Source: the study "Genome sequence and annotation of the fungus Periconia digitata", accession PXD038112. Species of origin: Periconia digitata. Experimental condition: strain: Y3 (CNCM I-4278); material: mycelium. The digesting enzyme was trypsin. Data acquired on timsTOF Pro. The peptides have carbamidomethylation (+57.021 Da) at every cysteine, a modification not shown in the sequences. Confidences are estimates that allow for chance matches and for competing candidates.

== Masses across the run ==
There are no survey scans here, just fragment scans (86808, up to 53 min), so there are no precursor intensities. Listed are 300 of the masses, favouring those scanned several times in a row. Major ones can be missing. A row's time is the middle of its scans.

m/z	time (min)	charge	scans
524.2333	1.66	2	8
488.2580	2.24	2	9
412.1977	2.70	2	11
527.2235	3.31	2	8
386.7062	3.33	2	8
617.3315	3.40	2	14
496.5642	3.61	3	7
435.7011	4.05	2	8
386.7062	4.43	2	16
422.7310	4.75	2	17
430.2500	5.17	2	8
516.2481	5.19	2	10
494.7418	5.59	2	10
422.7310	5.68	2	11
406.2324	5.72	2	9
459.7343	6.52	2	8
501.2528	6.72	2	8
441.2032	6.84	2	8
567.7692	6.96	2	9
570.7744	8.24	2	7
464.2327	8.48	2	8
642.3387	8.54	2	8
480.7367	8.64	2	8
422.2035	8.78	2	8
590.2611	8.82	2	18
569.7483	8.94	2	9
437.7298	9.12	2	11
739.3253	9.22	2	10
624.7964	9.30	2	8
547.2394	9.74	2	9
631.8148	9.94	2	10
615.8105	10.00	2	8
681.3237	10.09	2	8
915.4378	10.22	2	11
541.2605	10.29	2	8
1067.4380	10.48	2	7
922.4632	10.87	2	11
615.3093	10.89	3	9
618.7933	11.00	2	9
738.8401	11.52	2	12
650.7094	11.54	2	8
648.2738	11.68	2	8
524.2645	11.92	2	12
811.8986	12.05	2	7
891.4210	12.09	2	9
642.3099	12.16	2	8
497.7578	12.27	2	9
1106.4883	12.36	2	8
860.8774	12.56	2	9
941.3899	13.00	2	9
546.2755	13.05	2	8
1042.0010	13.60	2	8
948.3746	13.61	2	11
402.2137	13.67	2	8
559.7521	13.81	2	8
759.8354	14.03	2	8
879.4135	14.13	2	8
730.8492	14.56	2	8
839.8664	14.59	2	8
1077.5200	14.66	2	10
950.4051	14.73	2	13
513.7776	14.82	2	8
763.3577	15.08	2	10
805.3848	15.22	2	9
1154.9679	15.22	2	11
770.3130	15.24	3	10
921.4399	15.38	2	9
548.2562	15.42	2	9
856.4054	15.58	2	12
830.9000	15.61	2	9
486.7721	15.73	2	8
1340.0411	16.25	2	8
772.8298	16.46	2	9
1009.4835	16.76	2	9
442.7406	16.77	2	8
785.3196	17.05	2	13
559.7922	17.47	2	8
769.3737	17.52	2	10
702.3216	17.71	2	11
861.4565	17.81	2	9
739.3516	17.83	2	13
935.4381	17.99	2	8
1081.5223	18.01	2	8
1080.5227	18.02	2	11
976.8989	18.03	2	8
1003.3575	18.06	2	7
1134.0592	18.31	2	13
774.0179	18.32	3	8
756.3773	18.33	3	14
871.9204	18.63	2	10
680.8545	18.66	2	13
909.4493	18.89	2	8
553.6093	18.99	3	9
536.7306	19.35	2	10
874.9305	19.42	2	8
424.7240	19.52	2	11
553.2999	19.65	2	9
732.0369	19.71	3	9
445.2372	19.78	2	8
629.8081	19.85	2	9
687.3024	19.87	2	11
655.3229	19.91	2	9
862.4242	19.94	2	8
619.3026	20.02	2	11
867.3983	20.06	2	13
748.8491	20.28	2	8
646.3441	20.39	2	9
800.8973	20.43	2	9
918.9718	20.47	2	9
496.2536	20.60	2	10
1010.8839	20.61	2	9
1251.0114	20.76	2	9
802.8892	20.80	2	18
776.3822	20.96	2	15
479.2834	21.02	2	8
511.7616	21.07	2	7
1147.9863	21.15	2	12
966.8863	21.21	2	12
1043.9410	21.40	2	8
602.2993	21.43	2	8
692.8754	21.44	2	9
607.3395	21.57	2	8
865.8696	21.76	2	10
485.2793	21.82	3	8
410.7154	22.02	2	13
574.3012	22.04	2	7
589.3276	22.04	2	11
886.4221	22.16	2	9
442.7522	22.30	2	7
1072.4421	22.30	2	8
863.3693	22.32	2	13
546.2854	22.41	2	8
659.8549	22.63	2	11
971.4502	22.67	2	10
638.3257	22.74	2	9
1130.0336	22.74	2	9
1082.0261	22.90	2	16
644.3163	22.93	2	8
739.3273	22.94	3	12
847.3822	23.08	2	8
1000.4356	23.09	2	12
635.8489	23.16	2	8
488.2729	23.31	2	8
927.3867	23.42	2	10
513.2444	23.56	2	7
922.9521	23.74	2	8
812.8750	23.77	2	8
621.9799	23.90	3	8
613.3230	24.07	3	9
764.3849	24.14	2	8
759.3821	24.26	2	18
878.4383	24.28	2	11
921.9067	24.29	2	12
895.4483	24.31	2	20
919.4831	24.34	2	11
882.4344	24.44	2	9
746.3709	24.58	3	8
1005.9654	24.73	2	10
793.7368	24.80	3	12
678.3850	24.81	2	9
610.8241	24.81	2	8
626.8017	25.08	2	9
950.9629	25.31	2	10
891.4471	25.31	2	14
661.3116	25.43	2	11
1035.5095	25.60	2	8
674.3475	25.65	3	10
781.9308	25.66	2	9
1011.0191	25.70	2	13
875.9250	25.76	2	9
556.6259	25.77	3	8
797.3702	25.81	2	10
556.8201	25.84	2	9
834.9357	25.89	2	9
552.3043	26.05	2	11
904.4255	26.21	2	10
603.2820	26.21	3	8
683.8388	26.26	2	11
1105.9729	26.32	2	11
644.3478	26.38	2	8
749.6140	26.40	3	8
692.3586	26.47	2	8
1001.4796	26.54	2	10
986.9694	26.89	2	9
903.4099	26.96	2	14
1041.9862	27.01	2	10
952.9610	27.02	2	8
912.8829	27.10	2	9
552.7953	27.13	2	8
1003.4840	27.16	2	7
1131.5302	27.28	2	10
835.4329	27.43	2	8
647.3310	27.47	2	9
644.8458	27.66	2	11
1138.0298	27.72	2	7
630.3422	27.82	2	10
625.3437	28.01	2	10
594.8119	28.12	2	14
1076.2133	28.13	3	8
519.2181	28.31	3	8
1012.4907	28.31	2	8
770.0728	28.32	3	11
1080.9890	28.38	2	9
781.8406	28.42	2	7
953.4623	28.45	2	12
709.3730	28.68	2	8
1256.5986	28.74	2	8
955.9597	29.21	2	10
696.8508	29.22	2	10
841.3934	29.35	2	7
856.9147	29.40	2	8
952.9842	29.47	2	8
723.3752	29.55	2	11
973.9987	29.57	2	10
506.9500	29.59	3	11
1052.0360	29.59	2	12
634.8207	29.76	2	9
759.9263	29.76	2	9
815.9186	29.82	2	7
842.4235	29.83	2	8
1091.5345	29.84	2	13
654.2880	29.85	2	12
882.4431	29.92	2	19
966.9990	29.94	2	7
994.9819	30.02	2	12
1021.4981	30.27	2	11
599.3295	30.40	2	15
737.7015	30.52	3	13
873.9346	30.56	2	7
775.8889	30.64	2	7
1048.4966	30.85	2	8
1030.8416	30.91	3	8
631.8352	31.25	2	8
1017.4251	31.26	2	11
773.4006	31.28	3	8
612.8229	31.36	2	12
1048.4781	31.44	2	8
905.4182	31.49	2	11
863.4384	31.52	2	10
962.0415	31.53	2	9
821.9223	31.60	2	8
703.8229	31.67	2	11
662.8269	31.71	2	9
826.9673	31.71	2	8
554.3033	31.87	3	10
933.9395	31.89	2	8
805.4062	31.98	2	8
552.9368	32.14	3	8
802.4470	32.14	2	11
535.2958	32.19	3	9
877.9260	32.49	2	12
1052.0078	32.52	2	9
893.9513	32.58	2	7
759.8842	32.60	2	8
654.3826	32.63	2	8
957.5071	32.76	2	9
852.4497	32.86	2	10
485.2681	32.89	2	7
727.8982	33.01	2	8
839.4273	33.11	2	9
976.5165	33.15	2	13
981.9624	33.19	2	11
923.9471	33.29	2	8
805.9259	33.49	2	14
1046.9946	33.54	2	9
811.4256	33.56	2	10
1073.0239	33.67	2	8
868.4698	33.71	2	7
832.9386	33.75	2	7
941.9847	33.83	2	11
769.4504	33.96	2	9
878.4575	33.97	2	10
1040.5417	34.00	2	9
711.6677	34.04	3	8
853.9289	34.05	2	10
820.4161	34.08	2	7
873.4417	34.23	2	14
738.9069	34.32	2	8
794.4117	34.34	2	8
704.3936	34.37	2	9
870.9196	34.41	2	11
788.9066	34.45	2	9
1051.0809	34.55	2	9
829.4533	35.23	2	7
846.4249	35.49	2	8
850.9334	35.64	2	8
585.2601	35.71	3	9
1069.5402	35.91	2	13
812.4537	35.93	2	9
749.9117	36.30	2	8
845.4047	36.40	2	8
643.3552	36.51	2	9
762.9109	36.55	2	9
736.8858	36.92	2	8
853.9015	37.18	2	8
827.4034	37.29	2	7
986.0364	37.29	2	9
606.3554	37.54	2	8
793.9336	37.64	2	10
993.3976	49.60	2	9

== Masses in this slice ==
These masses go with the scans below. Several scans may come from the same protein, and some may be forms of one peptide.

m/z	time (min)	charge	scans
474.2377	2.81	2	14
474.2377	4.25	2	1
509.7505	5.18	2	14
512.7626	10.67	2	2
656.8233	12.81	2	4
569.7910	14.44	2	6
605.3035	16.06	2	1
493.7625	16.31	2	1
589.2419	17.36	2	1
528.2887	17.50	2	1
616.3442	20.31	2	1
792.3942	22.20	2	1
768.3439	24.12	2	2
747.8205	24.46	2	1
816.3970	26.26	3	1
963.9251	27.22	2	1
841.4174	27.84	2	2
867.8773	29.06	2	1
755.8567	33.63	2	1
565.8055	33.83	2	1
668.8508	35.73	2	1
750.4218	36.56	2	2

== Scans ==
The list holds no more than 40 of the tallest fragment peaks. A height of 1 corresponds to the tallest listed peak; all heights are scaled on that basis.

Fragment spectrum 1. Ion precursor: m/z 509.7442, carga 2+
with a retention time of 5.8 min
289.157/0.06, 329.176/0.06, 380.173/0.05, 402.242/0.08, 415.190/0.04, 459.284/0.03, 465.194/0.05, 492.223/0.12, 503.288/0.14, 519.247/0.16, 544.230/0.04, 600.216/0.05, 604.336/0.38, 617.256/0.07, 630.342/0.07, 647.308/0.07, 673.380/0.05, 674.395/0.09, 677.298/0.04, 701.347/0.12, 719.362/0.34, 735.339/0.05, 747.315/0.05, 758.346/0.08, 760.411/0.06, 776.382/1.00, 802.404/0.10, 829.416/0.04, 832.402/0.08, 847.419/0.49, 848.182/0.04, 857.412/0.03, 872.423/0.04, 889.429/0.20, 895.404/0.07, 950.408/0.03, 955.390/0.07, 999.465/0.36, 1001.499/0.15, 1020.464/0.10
Top hit: GNAGDTTLGGR
Confidence: 99%
Could also be: none found
Source protein: Uncharacterized protein (PDIGIT_LOCUS6046, A0A9W4UDH4)
Peak labels:
- y3, 289.157
- y4, 402.242
- y5, 503.288
- y6, 604.336
- y7, 719.362
- y8, 776.382
- y9, 847.419
- y7-H2O, 701.347
- y9-H2O, 829.416
- b7-NH3, 600.216
- int. TLGG, 329.176

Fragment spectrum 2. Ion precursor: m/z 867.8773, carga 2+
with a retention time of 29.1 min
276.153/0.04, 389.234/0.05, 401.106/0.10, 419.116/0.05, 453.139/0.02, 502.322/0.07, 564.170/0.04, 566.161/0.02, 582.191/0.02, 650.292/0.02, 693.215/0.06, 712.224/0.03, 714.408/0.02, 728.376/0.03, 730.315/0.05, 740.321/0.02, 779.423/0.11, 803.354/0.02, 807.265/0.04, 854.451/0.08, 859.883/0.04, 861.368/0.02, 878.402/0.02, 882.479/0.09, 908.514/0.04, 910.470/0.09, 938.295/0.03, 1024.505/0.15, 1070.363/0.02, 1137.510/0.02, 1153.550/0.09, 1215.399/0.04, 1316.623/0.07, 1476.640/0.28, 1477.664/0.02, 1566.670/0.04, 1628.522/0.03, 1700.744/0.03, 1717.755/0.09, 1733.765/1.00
Top hit: EECYENMNYLIEK
Confidence: 90%
Could also be: none found
Source protein: protein-ribulosamine 3-kinase (PDIGIT_LOCUS9741, A0A9W4XWV4)
Peak labels:
- y2, 276.153
- y3, 389.234
- y4, 502.322
- y6, 779.423
- y7, 910.470
- y8, 1024.505
- y9, 1153.550
- y10, 1316.623
- y11, 1476.640
- y12++, 803.354
- b3, 419.116
- b4, 582.191
- b8, 1070.363
- y10-NH3++, 650.292
- y11-NH3++, 730.315
- b3-H2O, 401.106
- b4-H2O, 564.170
- b5-H2O, 693.215
- b6-H2O, 807.265
- b7-H2O, 938.295
- b9-H2O, 1215.399
- int. ECY, 453.139

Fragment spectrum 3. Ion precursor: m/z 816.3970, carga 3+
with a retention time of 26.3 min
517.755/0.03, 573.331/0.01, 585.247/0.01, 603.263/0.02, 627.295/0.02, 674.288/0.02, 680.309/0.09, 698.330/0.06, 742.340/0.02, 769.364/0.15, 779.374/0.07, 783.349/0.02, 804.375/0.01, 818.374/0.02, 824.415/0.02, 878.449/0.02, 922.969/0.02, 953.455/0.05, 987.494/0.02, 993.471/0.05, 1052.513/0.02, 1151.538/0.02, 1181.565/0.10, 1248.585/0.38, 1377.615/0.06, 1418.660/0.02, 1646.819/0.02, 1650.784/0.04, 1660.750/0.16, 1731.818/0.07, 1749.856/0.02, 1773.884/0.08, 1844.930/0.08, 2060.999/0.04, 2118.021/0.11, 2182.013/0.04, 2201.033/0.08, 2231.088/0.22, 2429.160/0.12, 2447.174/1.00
Top hit: SELGSEAEDTNGSENLLKPVTTR
Confidence: 90%
Could also be: none found
Source protein: C2H2-type domain-containing protein (PDIGIT_LOCUS5133, A0A9W4UB36)
Peak labels:
- y5, 573.331
- y16, 1773.884
- y17, 1844.930
- y17++, 922.969
- y18++, 987.494
- y19, 2060.999
- y20, 2118.021
- y21, 2231.088
- b6, 603.263
- b7, 674.288
- y16-H2O++, 878.449
- b6-H2O, 585.247
- precursor, 2447.174

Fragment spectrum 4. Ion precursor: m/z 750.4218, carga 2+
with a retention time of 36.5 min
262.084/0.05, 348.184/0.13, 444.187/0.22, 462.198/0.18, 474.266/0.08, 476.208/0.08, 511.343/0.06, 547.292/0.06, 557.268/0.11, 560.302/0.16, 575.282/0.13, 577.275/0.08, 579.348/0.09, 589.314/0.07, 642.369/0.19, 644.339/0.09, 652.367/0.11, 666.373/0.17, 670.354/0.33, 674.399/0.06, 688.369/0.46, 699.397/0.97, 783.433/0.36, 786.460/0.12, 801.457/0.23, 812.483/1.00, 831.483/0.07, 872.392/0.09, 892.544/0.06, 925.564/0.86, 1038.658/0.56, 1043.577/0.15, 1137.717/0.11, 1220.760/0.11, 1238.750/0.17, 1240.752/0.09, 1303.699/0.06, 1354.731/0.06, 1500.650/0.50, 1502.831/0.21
Top hit: TCTVILIGPADLVK
Confidence: 90%
Could also be: none found
Source protein: Uncharacterized protein (PDIGIT_LOCUS12782, A0A9W4XPK6)
Peak labels:
- y6, 642.369
- y7, 699.397
- y8, 812.483
- y9, 925.564
- y10, 1038.658
- y11, 1137.717
- y12, 1238.750
- b2, 262.084
- b4, 462.198
- b5, 575.282
- b6, 688.369
- b7, 801.457
- y12-H2O, 1220.760
- b4-H2O, 444.187
- b5-H2O, 557.268
- b6-H2O, 670.354
- b7-H2O, 783.433

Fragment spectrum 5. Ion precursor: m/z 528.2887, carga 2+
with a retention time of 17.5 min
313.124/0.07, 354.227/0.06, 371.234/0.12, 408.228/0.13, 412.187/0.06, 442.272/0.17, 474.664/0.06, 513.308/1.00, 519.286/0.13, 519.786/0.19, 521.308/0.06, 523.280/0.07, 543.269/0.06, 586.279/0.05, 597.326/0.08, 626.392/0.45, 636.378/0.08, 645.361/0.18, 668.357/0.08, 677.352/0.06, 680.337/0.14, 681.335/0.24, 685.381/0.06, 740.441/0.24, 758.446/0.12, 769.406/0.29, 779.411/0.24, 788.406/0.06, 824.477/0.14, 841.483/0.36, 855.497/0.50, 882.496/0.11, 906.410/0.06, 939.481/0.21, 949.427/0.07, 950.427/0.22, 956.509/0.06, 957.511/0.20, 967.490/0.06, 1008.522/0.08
Top hit: VDTNIAAPVR
Confidence: 99%
Could also be: none found
Source protein: C2H2-type domain-containing protein (PDIGIT_LOCUS5133, A0A9W4UB36)
Peak labels:
- y3, 371.234
- y4, 442.272
- y5, 513.308
- y6, 626.392
- y7, 740.441
- y8, 841.483
- y9, 956.509
- b5, 543.269
- y9-NH3, 939.481
- b4-H2O, 412.187
- precursor-H2O++, 519.286
- precursor-NH3++, 519.786

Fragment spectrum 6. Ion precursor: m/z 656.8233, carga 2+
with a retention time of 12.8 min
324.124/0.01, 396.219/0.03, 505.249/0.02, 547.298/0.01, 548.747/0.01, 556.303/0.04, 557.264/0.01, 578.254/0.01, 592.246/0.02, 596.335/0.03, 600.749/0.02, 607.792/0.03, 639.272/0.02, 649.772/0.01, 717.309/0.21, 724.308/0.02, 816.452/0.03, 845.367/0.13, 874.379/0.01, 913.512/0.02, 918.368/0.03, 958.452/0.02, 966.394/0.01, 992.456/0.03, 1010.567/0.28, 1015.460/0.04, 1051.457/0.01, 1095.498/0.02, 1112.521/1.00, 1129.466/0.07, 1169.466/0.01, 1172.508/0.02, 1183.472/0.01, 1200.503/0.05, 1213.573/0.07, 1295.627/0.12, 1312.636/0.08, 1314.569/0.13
Top hit: VTPGIQPDGESGR
Confidence: 99%
Could also be: none found
Source protein: Vacuolar calcium ion transporter (PDIGIT_LOCUS10592, A0A9W4UK70)
Peak labels:
- y7, 717.309
- y8, 845.367
- y9, 958.452
- y10, 1015.460
- y11, 1112.521
- y12, 1213.573
- b6, 596.335
- y11-NH3, 1095.498
- precursor, 1312.636
- int. PGIQ, 396.219

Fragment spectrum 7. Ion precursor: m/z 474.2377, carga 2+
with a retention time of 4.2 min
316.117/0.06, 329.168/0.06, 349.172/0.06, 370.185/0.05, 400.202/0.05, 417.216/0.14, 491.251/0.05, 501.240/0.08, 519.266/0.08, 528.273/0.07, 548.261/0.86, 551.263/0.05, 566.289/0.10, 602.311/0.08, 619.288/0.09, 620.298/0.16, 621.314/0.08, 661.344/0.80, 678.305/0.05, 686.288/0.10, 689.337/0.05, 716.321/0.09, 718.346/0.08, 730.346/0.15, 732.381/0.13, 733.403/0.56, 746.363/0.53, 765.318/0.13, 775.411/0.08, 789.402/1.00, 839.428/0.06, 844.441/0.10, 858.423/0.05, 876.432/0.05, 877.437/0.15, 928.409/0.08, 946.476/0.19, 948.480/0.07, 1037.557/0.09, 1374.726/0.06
Top hit: ASGALGAASDK
Confidence: 99%
Could also be: none found
Source protein: Uncharacterized protein (PDIGIT_LOCUS6046, A0A9W4UDH4)
Peak labels:
- y3, 349.172
- y6, 548.261
- y7, 661.344
- y8, 732.381
- y9, 789.402
- y10, 876.432
- b7, 528.273
- y10-H2O, 858.423

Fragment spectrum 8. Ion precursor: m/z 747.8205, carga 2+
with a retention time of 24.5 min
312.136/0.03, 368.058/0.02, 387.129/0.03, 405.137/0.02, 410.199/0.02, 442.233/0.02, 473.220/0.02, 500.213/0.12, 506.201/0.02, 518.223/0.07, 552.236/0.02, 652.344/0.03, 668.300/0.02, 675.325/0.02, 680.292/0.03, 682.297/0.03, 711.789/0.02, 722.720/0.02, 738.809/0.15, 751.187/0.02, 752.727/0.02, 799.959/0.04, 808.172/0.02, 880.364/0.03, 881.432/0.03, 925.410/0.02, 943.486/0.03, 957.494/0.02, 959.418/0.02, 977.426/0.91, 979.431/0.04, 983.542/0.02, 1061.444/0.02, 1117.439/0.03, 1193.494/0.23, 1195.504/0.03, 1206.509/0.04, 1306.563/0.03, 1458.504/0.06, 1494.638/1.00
Top hit: MGISEPAEQFDDR
Confidence: 99%
Could also be: none found
Source protein: protein-ribulosamine 3-kinase (PDIGIT_LOCUS9741, A0A9W4XWV4)
Peak labels:
- y4, 552.236
- y5, 680.292
- y7, 880.364
- y8, 977.426
- y10, 1193.494
- y12++, 682.297
- b5, 518.223
- y8-H2O, 959.418
- b5-H2O, 500.213
- b7-H2O, 668.300
- precursor, 1494.638

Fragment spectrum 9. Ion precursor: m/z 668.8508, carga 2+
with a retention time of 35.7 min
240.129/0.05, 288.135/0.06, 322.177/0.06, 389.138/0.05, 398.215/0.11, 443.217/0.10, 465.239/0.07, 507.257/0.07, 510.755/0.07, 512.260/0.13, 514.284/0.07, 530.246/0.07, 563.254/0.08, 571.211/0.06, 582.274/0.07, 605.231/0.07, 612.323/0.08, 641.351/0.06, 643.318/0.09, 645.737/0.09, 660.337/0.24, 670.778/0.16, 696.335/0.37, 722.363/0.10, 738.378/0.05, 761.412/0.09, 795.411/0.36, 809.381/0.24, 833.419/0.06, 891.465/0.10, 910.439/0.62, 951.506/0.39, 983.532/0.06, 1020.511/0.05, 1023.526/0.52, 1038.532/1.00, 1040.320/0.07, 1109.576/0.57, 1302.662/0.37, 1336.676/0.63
Top hit: NLASGVVTSWFR
Confidence: 99%
Could also be: none found
Source protein: Golgi apparatus membrane protein TVP23 (PDIGIT_LOCUS1774, A0A9W4U6U5)
Peak labels:
- y5, 696.335
- y6, 795.411
- y6++, 398.215
- y8, 951.506
- y9, 1038.532
- y10, 1109.576
- b5, 443.217
- b7, 641.351
- y9-H2O, 1020.511
- precursor-NH3++, 660.337

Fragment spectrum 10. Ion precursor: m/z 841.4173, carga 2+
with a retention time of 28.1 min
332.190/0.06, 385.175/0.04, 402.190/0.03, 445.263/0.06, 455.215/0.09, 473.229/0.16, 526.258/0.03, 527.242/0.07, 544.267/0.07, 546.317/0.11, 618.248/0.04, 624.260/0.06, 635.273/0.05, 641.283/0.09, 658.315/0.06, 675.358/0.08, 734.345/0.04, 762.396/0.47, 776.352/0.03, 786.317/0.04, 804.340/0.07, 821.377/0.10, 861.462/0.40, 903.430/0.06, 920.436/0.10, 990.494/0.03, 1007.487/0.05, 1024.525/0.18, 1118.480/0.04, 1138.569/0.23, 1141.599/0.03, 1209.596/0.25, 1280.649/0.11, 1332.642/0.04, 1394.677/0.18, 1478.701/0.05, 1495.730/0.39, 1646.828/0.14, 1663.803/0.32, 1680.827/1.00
Top hit: SVTNAANYVSETIQGK
Confidence: 99%
Could also be: none found
Source protein: Uncharacterized protein (PDIGIT_LOCUS6046, A0A9W4UDH4)
Peak labels:
- y3, 332.190
- y5, 546.317
- y6, 675.358
- y7, 762.396
- y8, 861.462
- y9, 1024.525
- y10, 1138.569
- y11, 1209.596
- y12, 1280.649
- y13, 1394.677
- y14, 1495.730
- b4, 402.190
- b5, 473.229
- b6, 544.267
- b7, 658.315
- b8, 821.377
- b9, 920.436
- b10, 1007.487
- b14, 1478.701
- b4-NH3, 385.175
- b5-H2O, 455.215
- b6-H2O, 526.258
- b6-NH3, 527.242
- b7-NH3, 641.283
- b8-NH3, 804.340
- b9-NH3, 903.430
- b13-H2O, 1332.642

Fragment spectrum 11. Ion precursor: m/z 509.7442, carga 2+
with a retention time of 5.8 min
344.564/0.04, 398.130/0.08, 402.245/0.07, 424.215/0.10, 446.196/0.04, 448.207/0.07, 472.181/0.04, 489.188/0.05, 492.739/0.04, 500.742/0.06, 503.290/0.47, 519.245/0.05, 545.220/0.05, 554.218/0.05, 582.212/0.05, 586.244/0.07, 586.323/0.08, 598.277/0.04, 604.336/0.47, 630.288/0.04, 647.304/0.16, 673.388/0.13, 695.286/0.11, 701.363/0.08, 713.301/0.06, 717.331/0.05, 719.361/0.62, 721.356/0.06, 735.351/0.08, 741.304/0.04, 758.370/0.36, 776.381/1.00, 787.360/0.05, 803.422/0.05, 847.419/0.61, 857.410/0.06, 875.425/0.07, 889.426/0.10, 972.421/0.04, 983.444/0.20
The same precursor as scan 1 and at about the same time. Recurring here: scan 1's y4, y5, y6, y7, y8 and y9.
Top hit: GNAGDTTLGGR
Confidence: 99%
Could also be: none found
Source protein: Uncharacterized protein (PDIGIT_LOCUS6046, A0A9W4UDH4)
Peak labels:
- y4, 402.245
- y5, 503.290
- y6, 604.336
- y7, 719.361
- y8, 776.381
- y9, 847.419
- y9++, 424.215
- b9, 787.360
- y6-H2O, 586.323
- y7-H2O, 701.363
- y8-H2O, 758.370
- b5-NH3, 398.130
- b8-NH3, 713.301
- precursor-H2O++, 500.742
Likely co-fragmented peptide: MIEQAGSER (2+), giving y5 519.245, b6 630.288, y6 647.304, y8 889.426

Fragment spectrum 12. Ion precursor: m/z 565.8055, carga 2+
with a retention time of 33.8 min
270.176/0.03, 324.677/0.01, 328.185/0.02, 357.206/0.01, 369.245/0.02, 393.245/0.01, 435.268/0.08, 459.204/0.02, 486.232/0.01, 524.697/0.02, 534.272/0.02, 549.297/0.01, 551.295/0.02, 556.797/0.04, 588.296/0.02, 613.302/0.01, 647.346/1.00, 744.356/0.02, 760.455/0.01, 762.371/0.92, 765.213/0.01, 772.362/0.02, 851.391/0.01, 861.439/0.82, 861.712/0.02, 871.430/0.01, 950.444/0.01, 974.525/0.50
Top hit: GVIVDPDLFR
Confidence: 99%
Could also be: none found
Source protein: Glycoside hydrolase family 125 protein (PDIGIT_LOCUS8442, A0A9W4XW27)
Peak labels:
- y3, 435.268
- y5, 647.346
- y6, 762.371
- y7, 861.439
- y8, 974.525
- b3, 270.176
- b4, 369.245
- y6-H2O, 744.356
- int. IVD, 328.185

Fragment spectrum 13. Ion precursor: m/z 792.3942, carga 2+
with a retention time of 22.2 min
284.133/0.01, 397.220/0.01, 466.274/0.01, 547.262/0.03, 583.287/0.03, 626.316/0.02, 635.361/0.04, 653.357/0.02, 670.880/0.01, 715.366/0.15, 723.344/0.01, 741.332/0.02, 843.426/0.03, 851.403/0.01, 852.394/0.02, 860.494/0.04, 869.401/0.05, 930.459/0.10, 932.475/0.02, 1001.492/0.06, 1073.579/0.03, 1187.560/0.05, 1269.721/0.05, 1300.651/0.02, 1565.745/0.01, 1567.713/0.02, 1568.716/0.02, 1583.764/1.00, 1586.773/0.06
Top hit: PWIDAASQPAPSSTR
Confidence: 90%
Could also be: none found
Source protein: C2H2-type domain-containing protein (PDIGIT_LOCUS5133, A0A9W4UB36)
Peak labels:
- y7, 715.366
- y8, 843.426
- y9, 930.459
- y10, 1001.492
- y12, 1187.560
- y13, 1300.651
- b2, 284.133
- b3, 397.220
- b5, 583.287
- b8, 869.401
- b7-H2O, 723.344
- b8-H2O, 851.403
- b8-NH3, 852.394
- precursor, 1583.764

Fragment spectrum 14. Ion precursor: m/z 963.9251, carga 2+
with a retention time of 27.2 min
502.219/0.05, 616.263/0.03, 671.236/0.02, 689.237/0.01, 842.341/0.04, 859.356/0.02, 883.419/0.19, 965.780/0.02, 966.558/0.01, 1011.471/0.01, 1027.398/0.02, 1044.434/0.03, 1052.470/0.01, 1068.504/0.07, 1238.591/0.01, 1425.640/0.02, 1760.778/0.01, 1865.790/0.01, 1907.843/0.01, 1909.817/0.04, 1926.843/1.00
Top hit: NEDGSWAVGQPGLNPDDR
Confidence: 90%
Could also be: none found
Source protein: C2H2-type domain-containing protein (PDIGIT_LOCUS5133, A0A9W4UB36)
Peak labels:
- y4, 502.219
- y5, 616.263
- y8, 883.419
- y9, 1011.471
- y10, 1068.504
- y12, 1238.591
- b6, 689.237
- b8, 859.356
- b10, 1044.434
- b14, 1425.640
- b6-H2O, 671.236
- b8-NH3, 842.341
- b10-NH3, 1027.398
- precursor, 1926.843

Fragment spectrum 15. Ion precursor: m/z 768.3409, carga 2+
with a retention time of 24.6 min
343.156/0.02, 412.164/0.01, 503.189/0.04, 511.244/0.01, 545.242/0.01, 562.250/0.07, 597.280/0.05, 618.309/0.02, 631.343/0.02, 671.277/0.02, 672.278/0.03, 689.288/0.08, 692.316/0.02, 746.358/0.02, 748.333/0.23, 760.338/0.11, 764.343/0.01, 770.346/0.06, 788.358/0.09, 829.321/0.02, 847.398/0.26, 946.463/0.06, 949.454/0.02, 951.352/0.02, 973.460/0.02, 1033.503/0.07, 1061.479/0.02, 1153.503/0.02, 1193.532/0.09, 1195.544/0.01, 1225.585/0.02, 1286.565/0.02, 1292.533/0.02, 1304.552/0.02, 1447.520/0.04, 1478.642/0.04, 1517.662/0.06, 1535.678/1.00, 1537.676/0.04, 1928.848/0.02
Top hit: GEGVCSVVWSQDGR
Confidence: 99%
Could also be: none found
Source protein: Striatin N-terminal domain-containing protein (PDIGIT_LOCUS6410, A0A9W4UE63)
Peak labels:
- y5, 562.250
- y6, 748.333
- y7, 847.398
- y8, 946.463
- y9, 1033.503
- y10, 1193.532
- y10++, 597.280
- y13, 1478.642
- b4, 343.156
- b5, 503.189
- b7, 689.288
- b8, 788.358
- b10, 1061.479
- b12, 1304.552
- b7-H2O, 671.277
- b8-H2O, 770.346
- precursor, 1535.678

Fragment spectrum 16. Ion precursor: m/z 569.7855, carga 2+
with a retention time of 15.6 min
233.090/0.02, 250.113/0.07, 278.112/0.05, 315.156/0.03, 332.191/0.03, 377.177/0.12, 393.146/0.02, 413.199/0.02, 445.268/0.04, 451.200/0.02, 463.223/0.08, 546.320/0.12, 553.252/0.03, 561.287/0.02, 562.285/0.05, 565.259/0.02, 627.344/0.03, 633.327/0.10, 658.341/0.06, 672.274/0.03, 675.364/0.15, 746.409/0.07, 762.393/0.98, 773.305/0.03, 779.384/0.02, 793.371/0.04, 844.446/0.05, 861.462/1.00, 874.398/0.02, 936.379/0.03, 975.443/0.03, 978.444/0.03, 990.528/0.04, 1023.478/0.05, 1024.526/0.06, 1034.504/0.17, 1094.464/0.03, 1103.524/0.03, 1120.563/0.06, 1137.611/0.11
Relative to scan 10, the neutral mass is about 543.26 Da lighter. Shared peaks include scan 10's y3, y5, y6, y7, y8 and y9. Moved by the same mass: scan 10's b8 to 278.112 (b2 here), b9 to 377.177 (b3 here).
Top hit: NYVSETIQGK
Confidence: 99%
Could also be: none found
Source protein: Uncharacterized protein (PDIGIT_LOCUS6046, A0A9W4UDH4)
Peak labels:
- y3, 332.191
- y4, 445.268
- y5, 546.320
- y6, 675.364
- y7, 762.393
- y8, 861.462
- y9, 1024.526
- b2, 278.112
- b3, 377.177
- y6-NH3, 658.341
- b9-NH3, 975.443
- a2, 250.113

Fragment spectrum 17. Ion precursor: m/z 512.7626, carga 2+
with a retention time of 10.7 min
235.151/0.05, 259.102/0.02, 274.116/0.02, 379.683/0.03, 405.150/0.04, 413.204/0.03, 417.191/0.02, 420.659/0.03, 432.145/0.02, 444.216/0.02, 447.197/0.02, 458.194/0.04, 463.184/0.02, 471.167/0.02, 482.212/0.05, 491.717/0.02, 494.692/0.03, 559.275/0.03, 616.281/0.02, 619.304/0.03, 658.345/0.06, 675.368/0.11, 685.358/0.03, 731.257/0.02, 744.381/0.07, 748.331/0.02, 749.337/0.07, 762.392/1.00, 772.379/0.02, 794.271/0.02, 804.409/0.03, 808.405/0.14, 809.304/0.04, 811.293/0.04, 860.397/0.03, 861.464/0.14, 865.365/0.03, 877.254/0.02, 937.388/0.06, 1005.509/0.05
Top hit: YVSAEAEKK
Confidence: 40%
Could also be: YVSETIQGK (prob. 5%); anything else (prob. 55%)
Different peptides fit this precursor.
Peak labels (top candidate):
- y6, 675.368
- y7, 762.392
- y8, 861.464
- y6-NH3, 658.345
- y7-H2O, 744.381

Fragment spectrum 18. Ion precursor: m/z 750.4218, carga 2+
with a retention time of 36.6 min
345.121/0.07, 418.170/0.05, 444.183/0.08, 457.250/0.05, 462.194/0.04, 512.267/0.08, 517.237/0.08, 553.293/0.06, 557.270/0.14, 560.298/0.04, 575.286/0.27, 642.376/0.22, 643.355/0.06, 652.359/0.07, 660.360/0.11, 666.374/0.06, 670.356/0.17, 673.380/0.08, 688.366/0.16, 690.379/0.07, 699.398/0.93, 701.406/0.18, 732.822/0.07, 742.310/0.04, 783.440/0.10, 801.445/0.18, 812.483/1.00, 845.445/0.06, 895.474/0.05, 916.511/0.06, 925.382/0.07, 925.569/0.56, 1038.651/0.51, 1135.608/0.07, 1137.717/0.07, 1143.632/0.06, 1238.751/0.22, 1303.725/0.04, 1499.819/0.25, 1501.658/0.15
Same precursor as scan 4 and at about the same time. Shared peaks include scan 4's b7, y6, y7, y8, y9, y10, y11 and y12.
Top hit: TCTVILIGPADLVK
Confidence: 99%
Could also be: none found
Source protein: Uncharacterized protein (PDIGIT_LOCUS12782, A0A9W4XPK6)
Peak labels:
- y6, 642.376
- y7, 699.398
- y8, 812.483
- y9, 925.569
- y10, 1038.651
- y11, 1137.717
- y12, 1238.751
- b4, 462.194
- b5, 575.286
- b6, 688.366
- b7, 801.445
- b3-H2O, 345.121
- b4-H2O, 444.183
- b5-H2O, 557.270
- b6-H2O, 670.356
- b7-H2O, 783.440

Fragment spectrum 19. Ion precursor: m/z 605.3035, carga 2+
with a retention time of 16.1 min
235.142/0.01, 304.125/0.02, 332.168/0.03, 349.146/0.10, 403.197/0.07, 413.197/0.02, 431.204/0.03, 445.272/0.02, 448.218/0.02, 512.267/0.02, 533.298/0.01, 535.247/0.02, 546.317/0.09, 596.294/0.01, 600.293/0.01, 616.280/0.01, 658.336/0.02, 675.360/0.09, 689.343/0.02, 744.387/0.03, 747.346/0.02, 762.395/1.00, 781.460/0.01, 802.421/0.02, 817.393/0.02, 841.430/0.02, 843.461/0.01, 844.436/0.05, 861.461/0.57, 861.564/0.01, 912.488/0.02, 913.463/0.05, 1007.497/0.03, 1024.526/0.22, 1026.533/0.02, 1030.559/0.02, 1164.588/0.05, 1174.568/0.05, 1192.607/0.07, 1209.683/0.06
Against scan 16, this peptide measures about 71.04 Da heavier. Shared peaks include that scan's y4, y5, y6, y7, y8 and y9. Shifted by that mass: scan 16's b2 to 349.146 (b3 here), b3 to 448.218 (b4 here).
Top hit: ANYVSETIQGK
Confidence: 99%
Could also be: none found
Source protein: Uncharacterized protein (PDIGIT_LOCUS6046, A0A9W4UDH4)
Peak labels:
- y4, 445.272
- y5, 546.317
- y6, 675.360
- y7, 762.395
- y8, 861.461
- y9, 1024.526
- b3, 349.146
- b4, 448.218
- b5, 535.247
- y6-NH3, 658.336
- y7-H2O, 744.387
- y8-H2O, 843.461
- y8-NH3, 844.436
- y9-NH3, 1007.497
- precursor-H2O++, 596.294

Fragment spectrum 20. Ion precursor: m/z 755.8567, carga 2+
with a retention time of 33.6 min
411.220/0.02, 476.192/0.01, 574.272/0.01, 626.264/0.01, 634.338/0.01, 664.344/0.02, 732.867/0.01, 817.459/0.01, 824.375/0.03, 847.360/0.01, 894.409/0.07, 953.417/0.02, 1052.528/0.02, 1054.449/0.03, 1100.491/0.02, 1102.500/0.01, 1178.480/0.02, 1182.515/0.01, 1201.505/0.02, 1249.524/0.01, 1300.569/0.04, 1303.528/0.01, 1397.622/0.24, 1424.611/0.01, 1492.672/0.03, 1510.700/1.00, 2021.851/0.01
Top hit: LPAEFECPLCFK
Confidence: 99%
Could also be: none found
Source protein: C2H2-type domain-containing protein (PDIGIT_LOCUS5133, A0A9W4UB36)
Peak labels:
- y5, 664.344
- y6, 824.375
- y7, 953.417
- y8, 1100.491
- y10, 1300.569
- y11, 1397.622
- b4, 411.220
- b7, 847.360
- precursor, 1510.700

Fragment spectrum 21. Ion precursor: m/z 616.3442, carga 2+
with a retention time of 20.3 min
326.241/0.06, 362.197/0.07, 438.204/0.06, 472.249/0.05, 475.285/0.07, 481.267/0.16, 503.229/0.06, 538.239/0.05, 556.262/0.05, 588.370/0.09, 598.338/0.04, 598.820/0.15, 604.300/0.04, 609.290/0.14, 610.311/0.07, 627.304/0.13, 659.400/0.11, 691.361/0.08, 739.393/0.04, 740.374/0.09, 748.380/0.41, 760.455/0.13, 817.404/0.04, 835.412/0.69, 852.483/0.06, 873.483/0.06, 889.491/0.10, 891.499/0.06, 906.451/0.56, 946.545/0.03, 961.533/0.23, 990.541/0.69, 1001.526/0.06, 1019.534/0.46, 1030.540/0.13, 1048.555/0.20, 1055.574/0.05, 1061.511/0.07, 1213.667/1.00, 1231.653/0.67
Top hit: VLLASGSADGTIK
Confidence: 90%
Could also be: none found
Source protein: Striatin N-terminal domain-containing protein (PDIGIT_LOCUS6410, A0A9W4UE63)
Peak labels:
- y7, 691.361
- y8, 748.380
- y9, 835.412
- y10, 906.451
- y11, 1019.534
- b3, 326.241
- y9-H2O, 817.404
- y11-H2O, 1001.526
Likely co-fragmented peptide: QITETALISQK (2+), giving y4 475.285, y5 588.370, y7 760.455, y8 889.491, y9 990.541

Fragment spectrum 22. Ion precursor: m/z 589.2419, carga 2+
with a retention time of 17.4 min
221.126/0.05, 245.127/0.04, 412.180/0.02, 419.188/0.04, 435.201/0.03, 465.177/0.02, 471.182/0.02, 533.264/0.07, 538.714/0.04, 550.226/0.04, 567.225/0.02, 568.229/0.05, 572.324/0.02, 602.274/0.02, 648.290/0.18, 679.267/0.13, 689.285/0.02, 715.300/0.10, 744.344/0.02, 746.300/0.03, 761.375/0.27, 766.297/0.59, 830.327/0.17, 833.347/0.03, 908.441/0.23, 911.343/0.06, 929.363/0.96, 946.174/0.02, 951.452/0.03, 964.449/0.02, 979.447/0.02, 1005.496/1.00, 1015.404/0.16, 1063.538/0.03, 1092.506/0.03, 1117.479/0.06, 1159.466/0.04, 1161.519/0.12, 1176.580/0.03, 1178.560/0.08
Top hit: TFYSEDMER
Confidence: 99%
Could also be: none found
Source protein: Glycoside hydrolase family 125 protein (PDIGIT_LOCUS8442, A0A9W4XW27)
Peak labels:
- y3, 435.201
- y4, 550.226
- y5, 679.267
- y6, 766.297
- y7, 929.363
- y7++, 465.177
- y8++, 538.714
- b3, 412.180
- y7-H2O, 911.343
- a2, 221.126

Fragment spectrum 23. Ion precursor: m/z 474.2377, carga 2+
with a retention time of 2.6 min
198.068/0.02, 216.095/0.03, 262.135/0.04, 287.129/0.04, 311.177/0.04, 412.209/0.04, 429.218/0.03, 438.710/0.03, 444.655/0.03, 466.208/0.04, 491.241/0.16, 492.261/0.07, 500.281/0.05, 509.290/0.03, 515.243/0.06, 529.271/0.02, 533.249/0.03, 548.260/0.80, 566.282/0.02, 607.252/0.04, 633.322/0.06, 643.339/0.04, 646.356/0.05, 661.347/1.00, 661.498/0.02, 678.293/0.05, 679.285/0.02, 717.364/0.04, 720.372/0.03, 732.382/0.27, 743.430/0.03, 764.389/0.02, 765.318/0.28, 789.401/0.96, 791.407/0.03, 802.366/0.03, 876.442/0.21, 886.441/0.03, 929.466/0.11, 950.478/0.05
The same precursor as scan 7, but 2 min earlier. Recurring here: scan 7's y6, y7, y8, y9 and y10.
Top hit: ASGALGAASDK
Confidence: 99%
Could also be: none found
Source protein: Uncharacterized protein (PDIGIT_LOCUS6046, A0A9W4UDH4)
Peak labels:
- y2, 262.135
- y5, 491.241
- y6, 548.260
- y7, 661.347
- y8, 732.382
- y9, 789.401
- y10, 876.442
- b3, 216.095
- b4, 287.129
- y7-H2O, 643.339

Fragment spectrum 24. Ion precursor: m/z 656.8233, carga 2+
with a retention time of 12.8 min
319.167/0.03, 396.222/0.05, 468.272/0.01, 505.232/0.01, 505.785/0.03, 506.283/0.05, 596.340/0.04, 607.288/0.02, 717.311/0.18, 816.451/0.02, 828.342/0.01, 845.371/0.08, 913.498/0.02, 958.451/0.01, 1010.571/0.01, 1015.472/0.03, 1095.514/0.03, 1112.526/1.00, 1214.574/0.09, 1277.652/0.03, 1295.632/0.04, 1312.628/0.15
Same precursor as scan 6 and at about the same time. Shared peaks include that scan's b6, y7, y8, y9, y10 and y11.
Top hit: VTPGIQPDGESGR
Confidence: 99%
Could also be: none found
Source protein: Vacuolar calcium ion transporter (PDIGIT_LOCUS10592, A0A9W4UK70)
Peak labels:
- y3, 319.167
- y5, 505.232
- y7, 717.311
- y8, 845.371
- y9, 958.451
- y10, 1015.472
- y11, 1112.526
- y12++, 607.288
- b5, 468.272
- b6, 596.340
- y8-NH3, 828.342
- int. PGIQ, 396.222

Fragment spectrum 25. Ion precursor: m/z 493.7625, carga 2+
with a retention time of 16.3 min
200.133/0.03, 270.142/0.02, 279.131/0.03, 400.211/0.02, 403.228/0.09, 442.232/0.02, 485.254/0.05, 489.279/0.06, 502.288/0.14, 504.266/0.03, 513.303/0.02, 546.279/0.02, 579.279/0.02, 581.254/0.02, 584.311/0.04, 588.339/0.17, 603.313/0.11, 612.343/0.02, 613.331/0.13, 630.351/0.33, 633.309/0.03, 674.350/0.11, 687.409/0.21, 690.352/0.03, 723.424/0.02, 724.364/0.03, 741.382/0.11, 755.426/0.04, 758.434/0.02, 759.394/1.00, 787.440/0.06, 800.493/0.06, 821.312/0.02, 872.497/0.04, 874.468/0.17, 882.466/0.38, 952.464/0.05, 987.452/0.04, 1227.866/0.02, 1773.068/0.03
Top hit: NLEQVVER
Confidence: 85%
Could also be: anything else (prob. 15%)
Source protein: protein-ribulosamine 3-kinase (PDIGIT_LOCUS9741, A0A9W4XWV4)
Peak labels:
- y3, 403.228
- y5, 630.351
- y6, 759.394
- y7, 872.497
- b5, 584.311
- y5-H2O, 612.343
- y5-NH3, 613.331
- y6-H2O, 741.382
- precursor-NH3++, 485.254

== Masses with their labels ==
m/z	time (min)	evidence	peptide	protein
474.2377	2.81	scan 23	ASGALGAASDK	Uncharacterized protein (A0A9W4UDH4)
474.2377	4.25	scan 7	ASGALGAASDK	Uncharacterized protein (A0A9W4UDH4)
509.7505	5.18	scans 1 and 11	GNAGDTTLGGR	Uncharacterized protein (A0A9W4UDH4)
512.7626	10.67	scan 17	YVSAEAEKK (only a guess)	-
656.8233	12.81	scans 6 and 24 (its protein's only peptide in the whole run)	VTPGIQPDGESGR	Vacuolar calcium ion transporter (A0A9W4UK70) (rests on one peptide)
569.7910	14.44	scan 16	NYVSETIQGK	Uncharacterized protein (A0A9W4UDH4)
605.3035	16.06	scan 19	ANYVSETIQGK	Uncharacterized protein (A0A9W4UDH4)
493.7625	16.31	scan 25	NLEQVVER	protein-ribulosamine 3-kinase (A0A9W4XWV4)
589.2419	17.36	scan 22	TFYSEDMER	Glycoside hydrolase family 125 protein (A0A9W4XW27)
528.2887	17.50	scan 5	VDTNIAAPVR	C2H2-type domain-containing protein (A0A9W4UB36)
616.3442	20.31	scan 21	VLLASGSADGTIK	Striatin N-terminal domain-containing protein (A0A9W4UE63)
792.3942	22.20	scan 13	PWIDAASQPAPSSTR	C2H2-type domain-containing protein (A0A9W4UB36)
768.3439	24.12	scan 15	GEGVCSVVWSQDGR	Striatin N-terminal domain-containing protein (A0A9W4UE63)
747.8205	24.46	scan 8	MGISEPAEQFDDR	protein-ribulosamine 3-kinase (A0A9W4XWV4)
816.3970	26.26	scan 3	SELGSEAEDTNGSENLLKPVTTR	C2H2-type domain-containing protein (A0A9W4UB36)
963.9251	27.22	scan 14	NEDGSWAVGQPGLNPDDR	C2H2-type domain-containing protein (A0A9W4UB36)
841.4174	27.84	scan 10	SVTNAANYVSETIQGK	Uncharacterized protein (A0A9W4UDH4)
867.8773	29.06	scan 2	EECYENMNYLIEK	protein-ribulosamine 3-kinase (A0A9W4XWV4)
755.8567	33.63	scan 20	LPAEFECPLCFK	C2H2-type domain-containing protein (A0A9W4UB36)
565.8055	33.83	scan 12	GVIVDPDLFR	Glycoside hydrolase family 125 protein (A0A9W4XW27)
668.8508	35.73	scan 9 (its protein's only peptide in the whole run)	NLASGVVTSWFR	Golgi apparatus membrane protein TVP23 (A0A9W4U6U5) (rests on one peptide)
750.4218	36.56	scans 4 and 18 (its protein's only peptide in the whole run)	TCTVILIGPADLVK	Uncharacterized protein (A0A9W4XPK6) (rests on one peptide)

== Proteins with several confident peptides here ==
- Scans 1, 7, 10, 11, 16, 19 and 23: 5 peptides of Uncharacterized protein (PDIGIT_LOCUS6046, A0A9W4UDH4). These scans cover residues 20-35 and 50-71 of its 88 residues.
- Scans 2, 8 and 25: 3 peptides of protein-ribulosamine 3-kinase (PDIGIT_LOCUS9741, A0A9W4XWV4). These scans cover residues 214-221, 304-316 and 339-351 of its 365 residues.
- Scans 3, 5, 13, 14 and 20: 5 peptides of C2H2-type domain-containing protein (PDIGIT_LOCUS5133, A0A9W4UB36). These scans cover residues 355-372, 406-428, 522-536, 663-672 and 887-898 of its 1283 residues.
- Scans 12 and 22: 2 peptides of Glycoside hydrolase family 125 protein (PDIGIT_LOCUS8442, A0A9W4XW27). These scans cover residues 61-69 and 76-85 of its 527 residues.
- Scans 15 and 21: 2 peptides of Striatin N-terminal domain-containing protein (PDIGIT_LOCUS6410, A0A9W4UE63). These scans cover residues 554-566 and 798-811 of its 827 residues.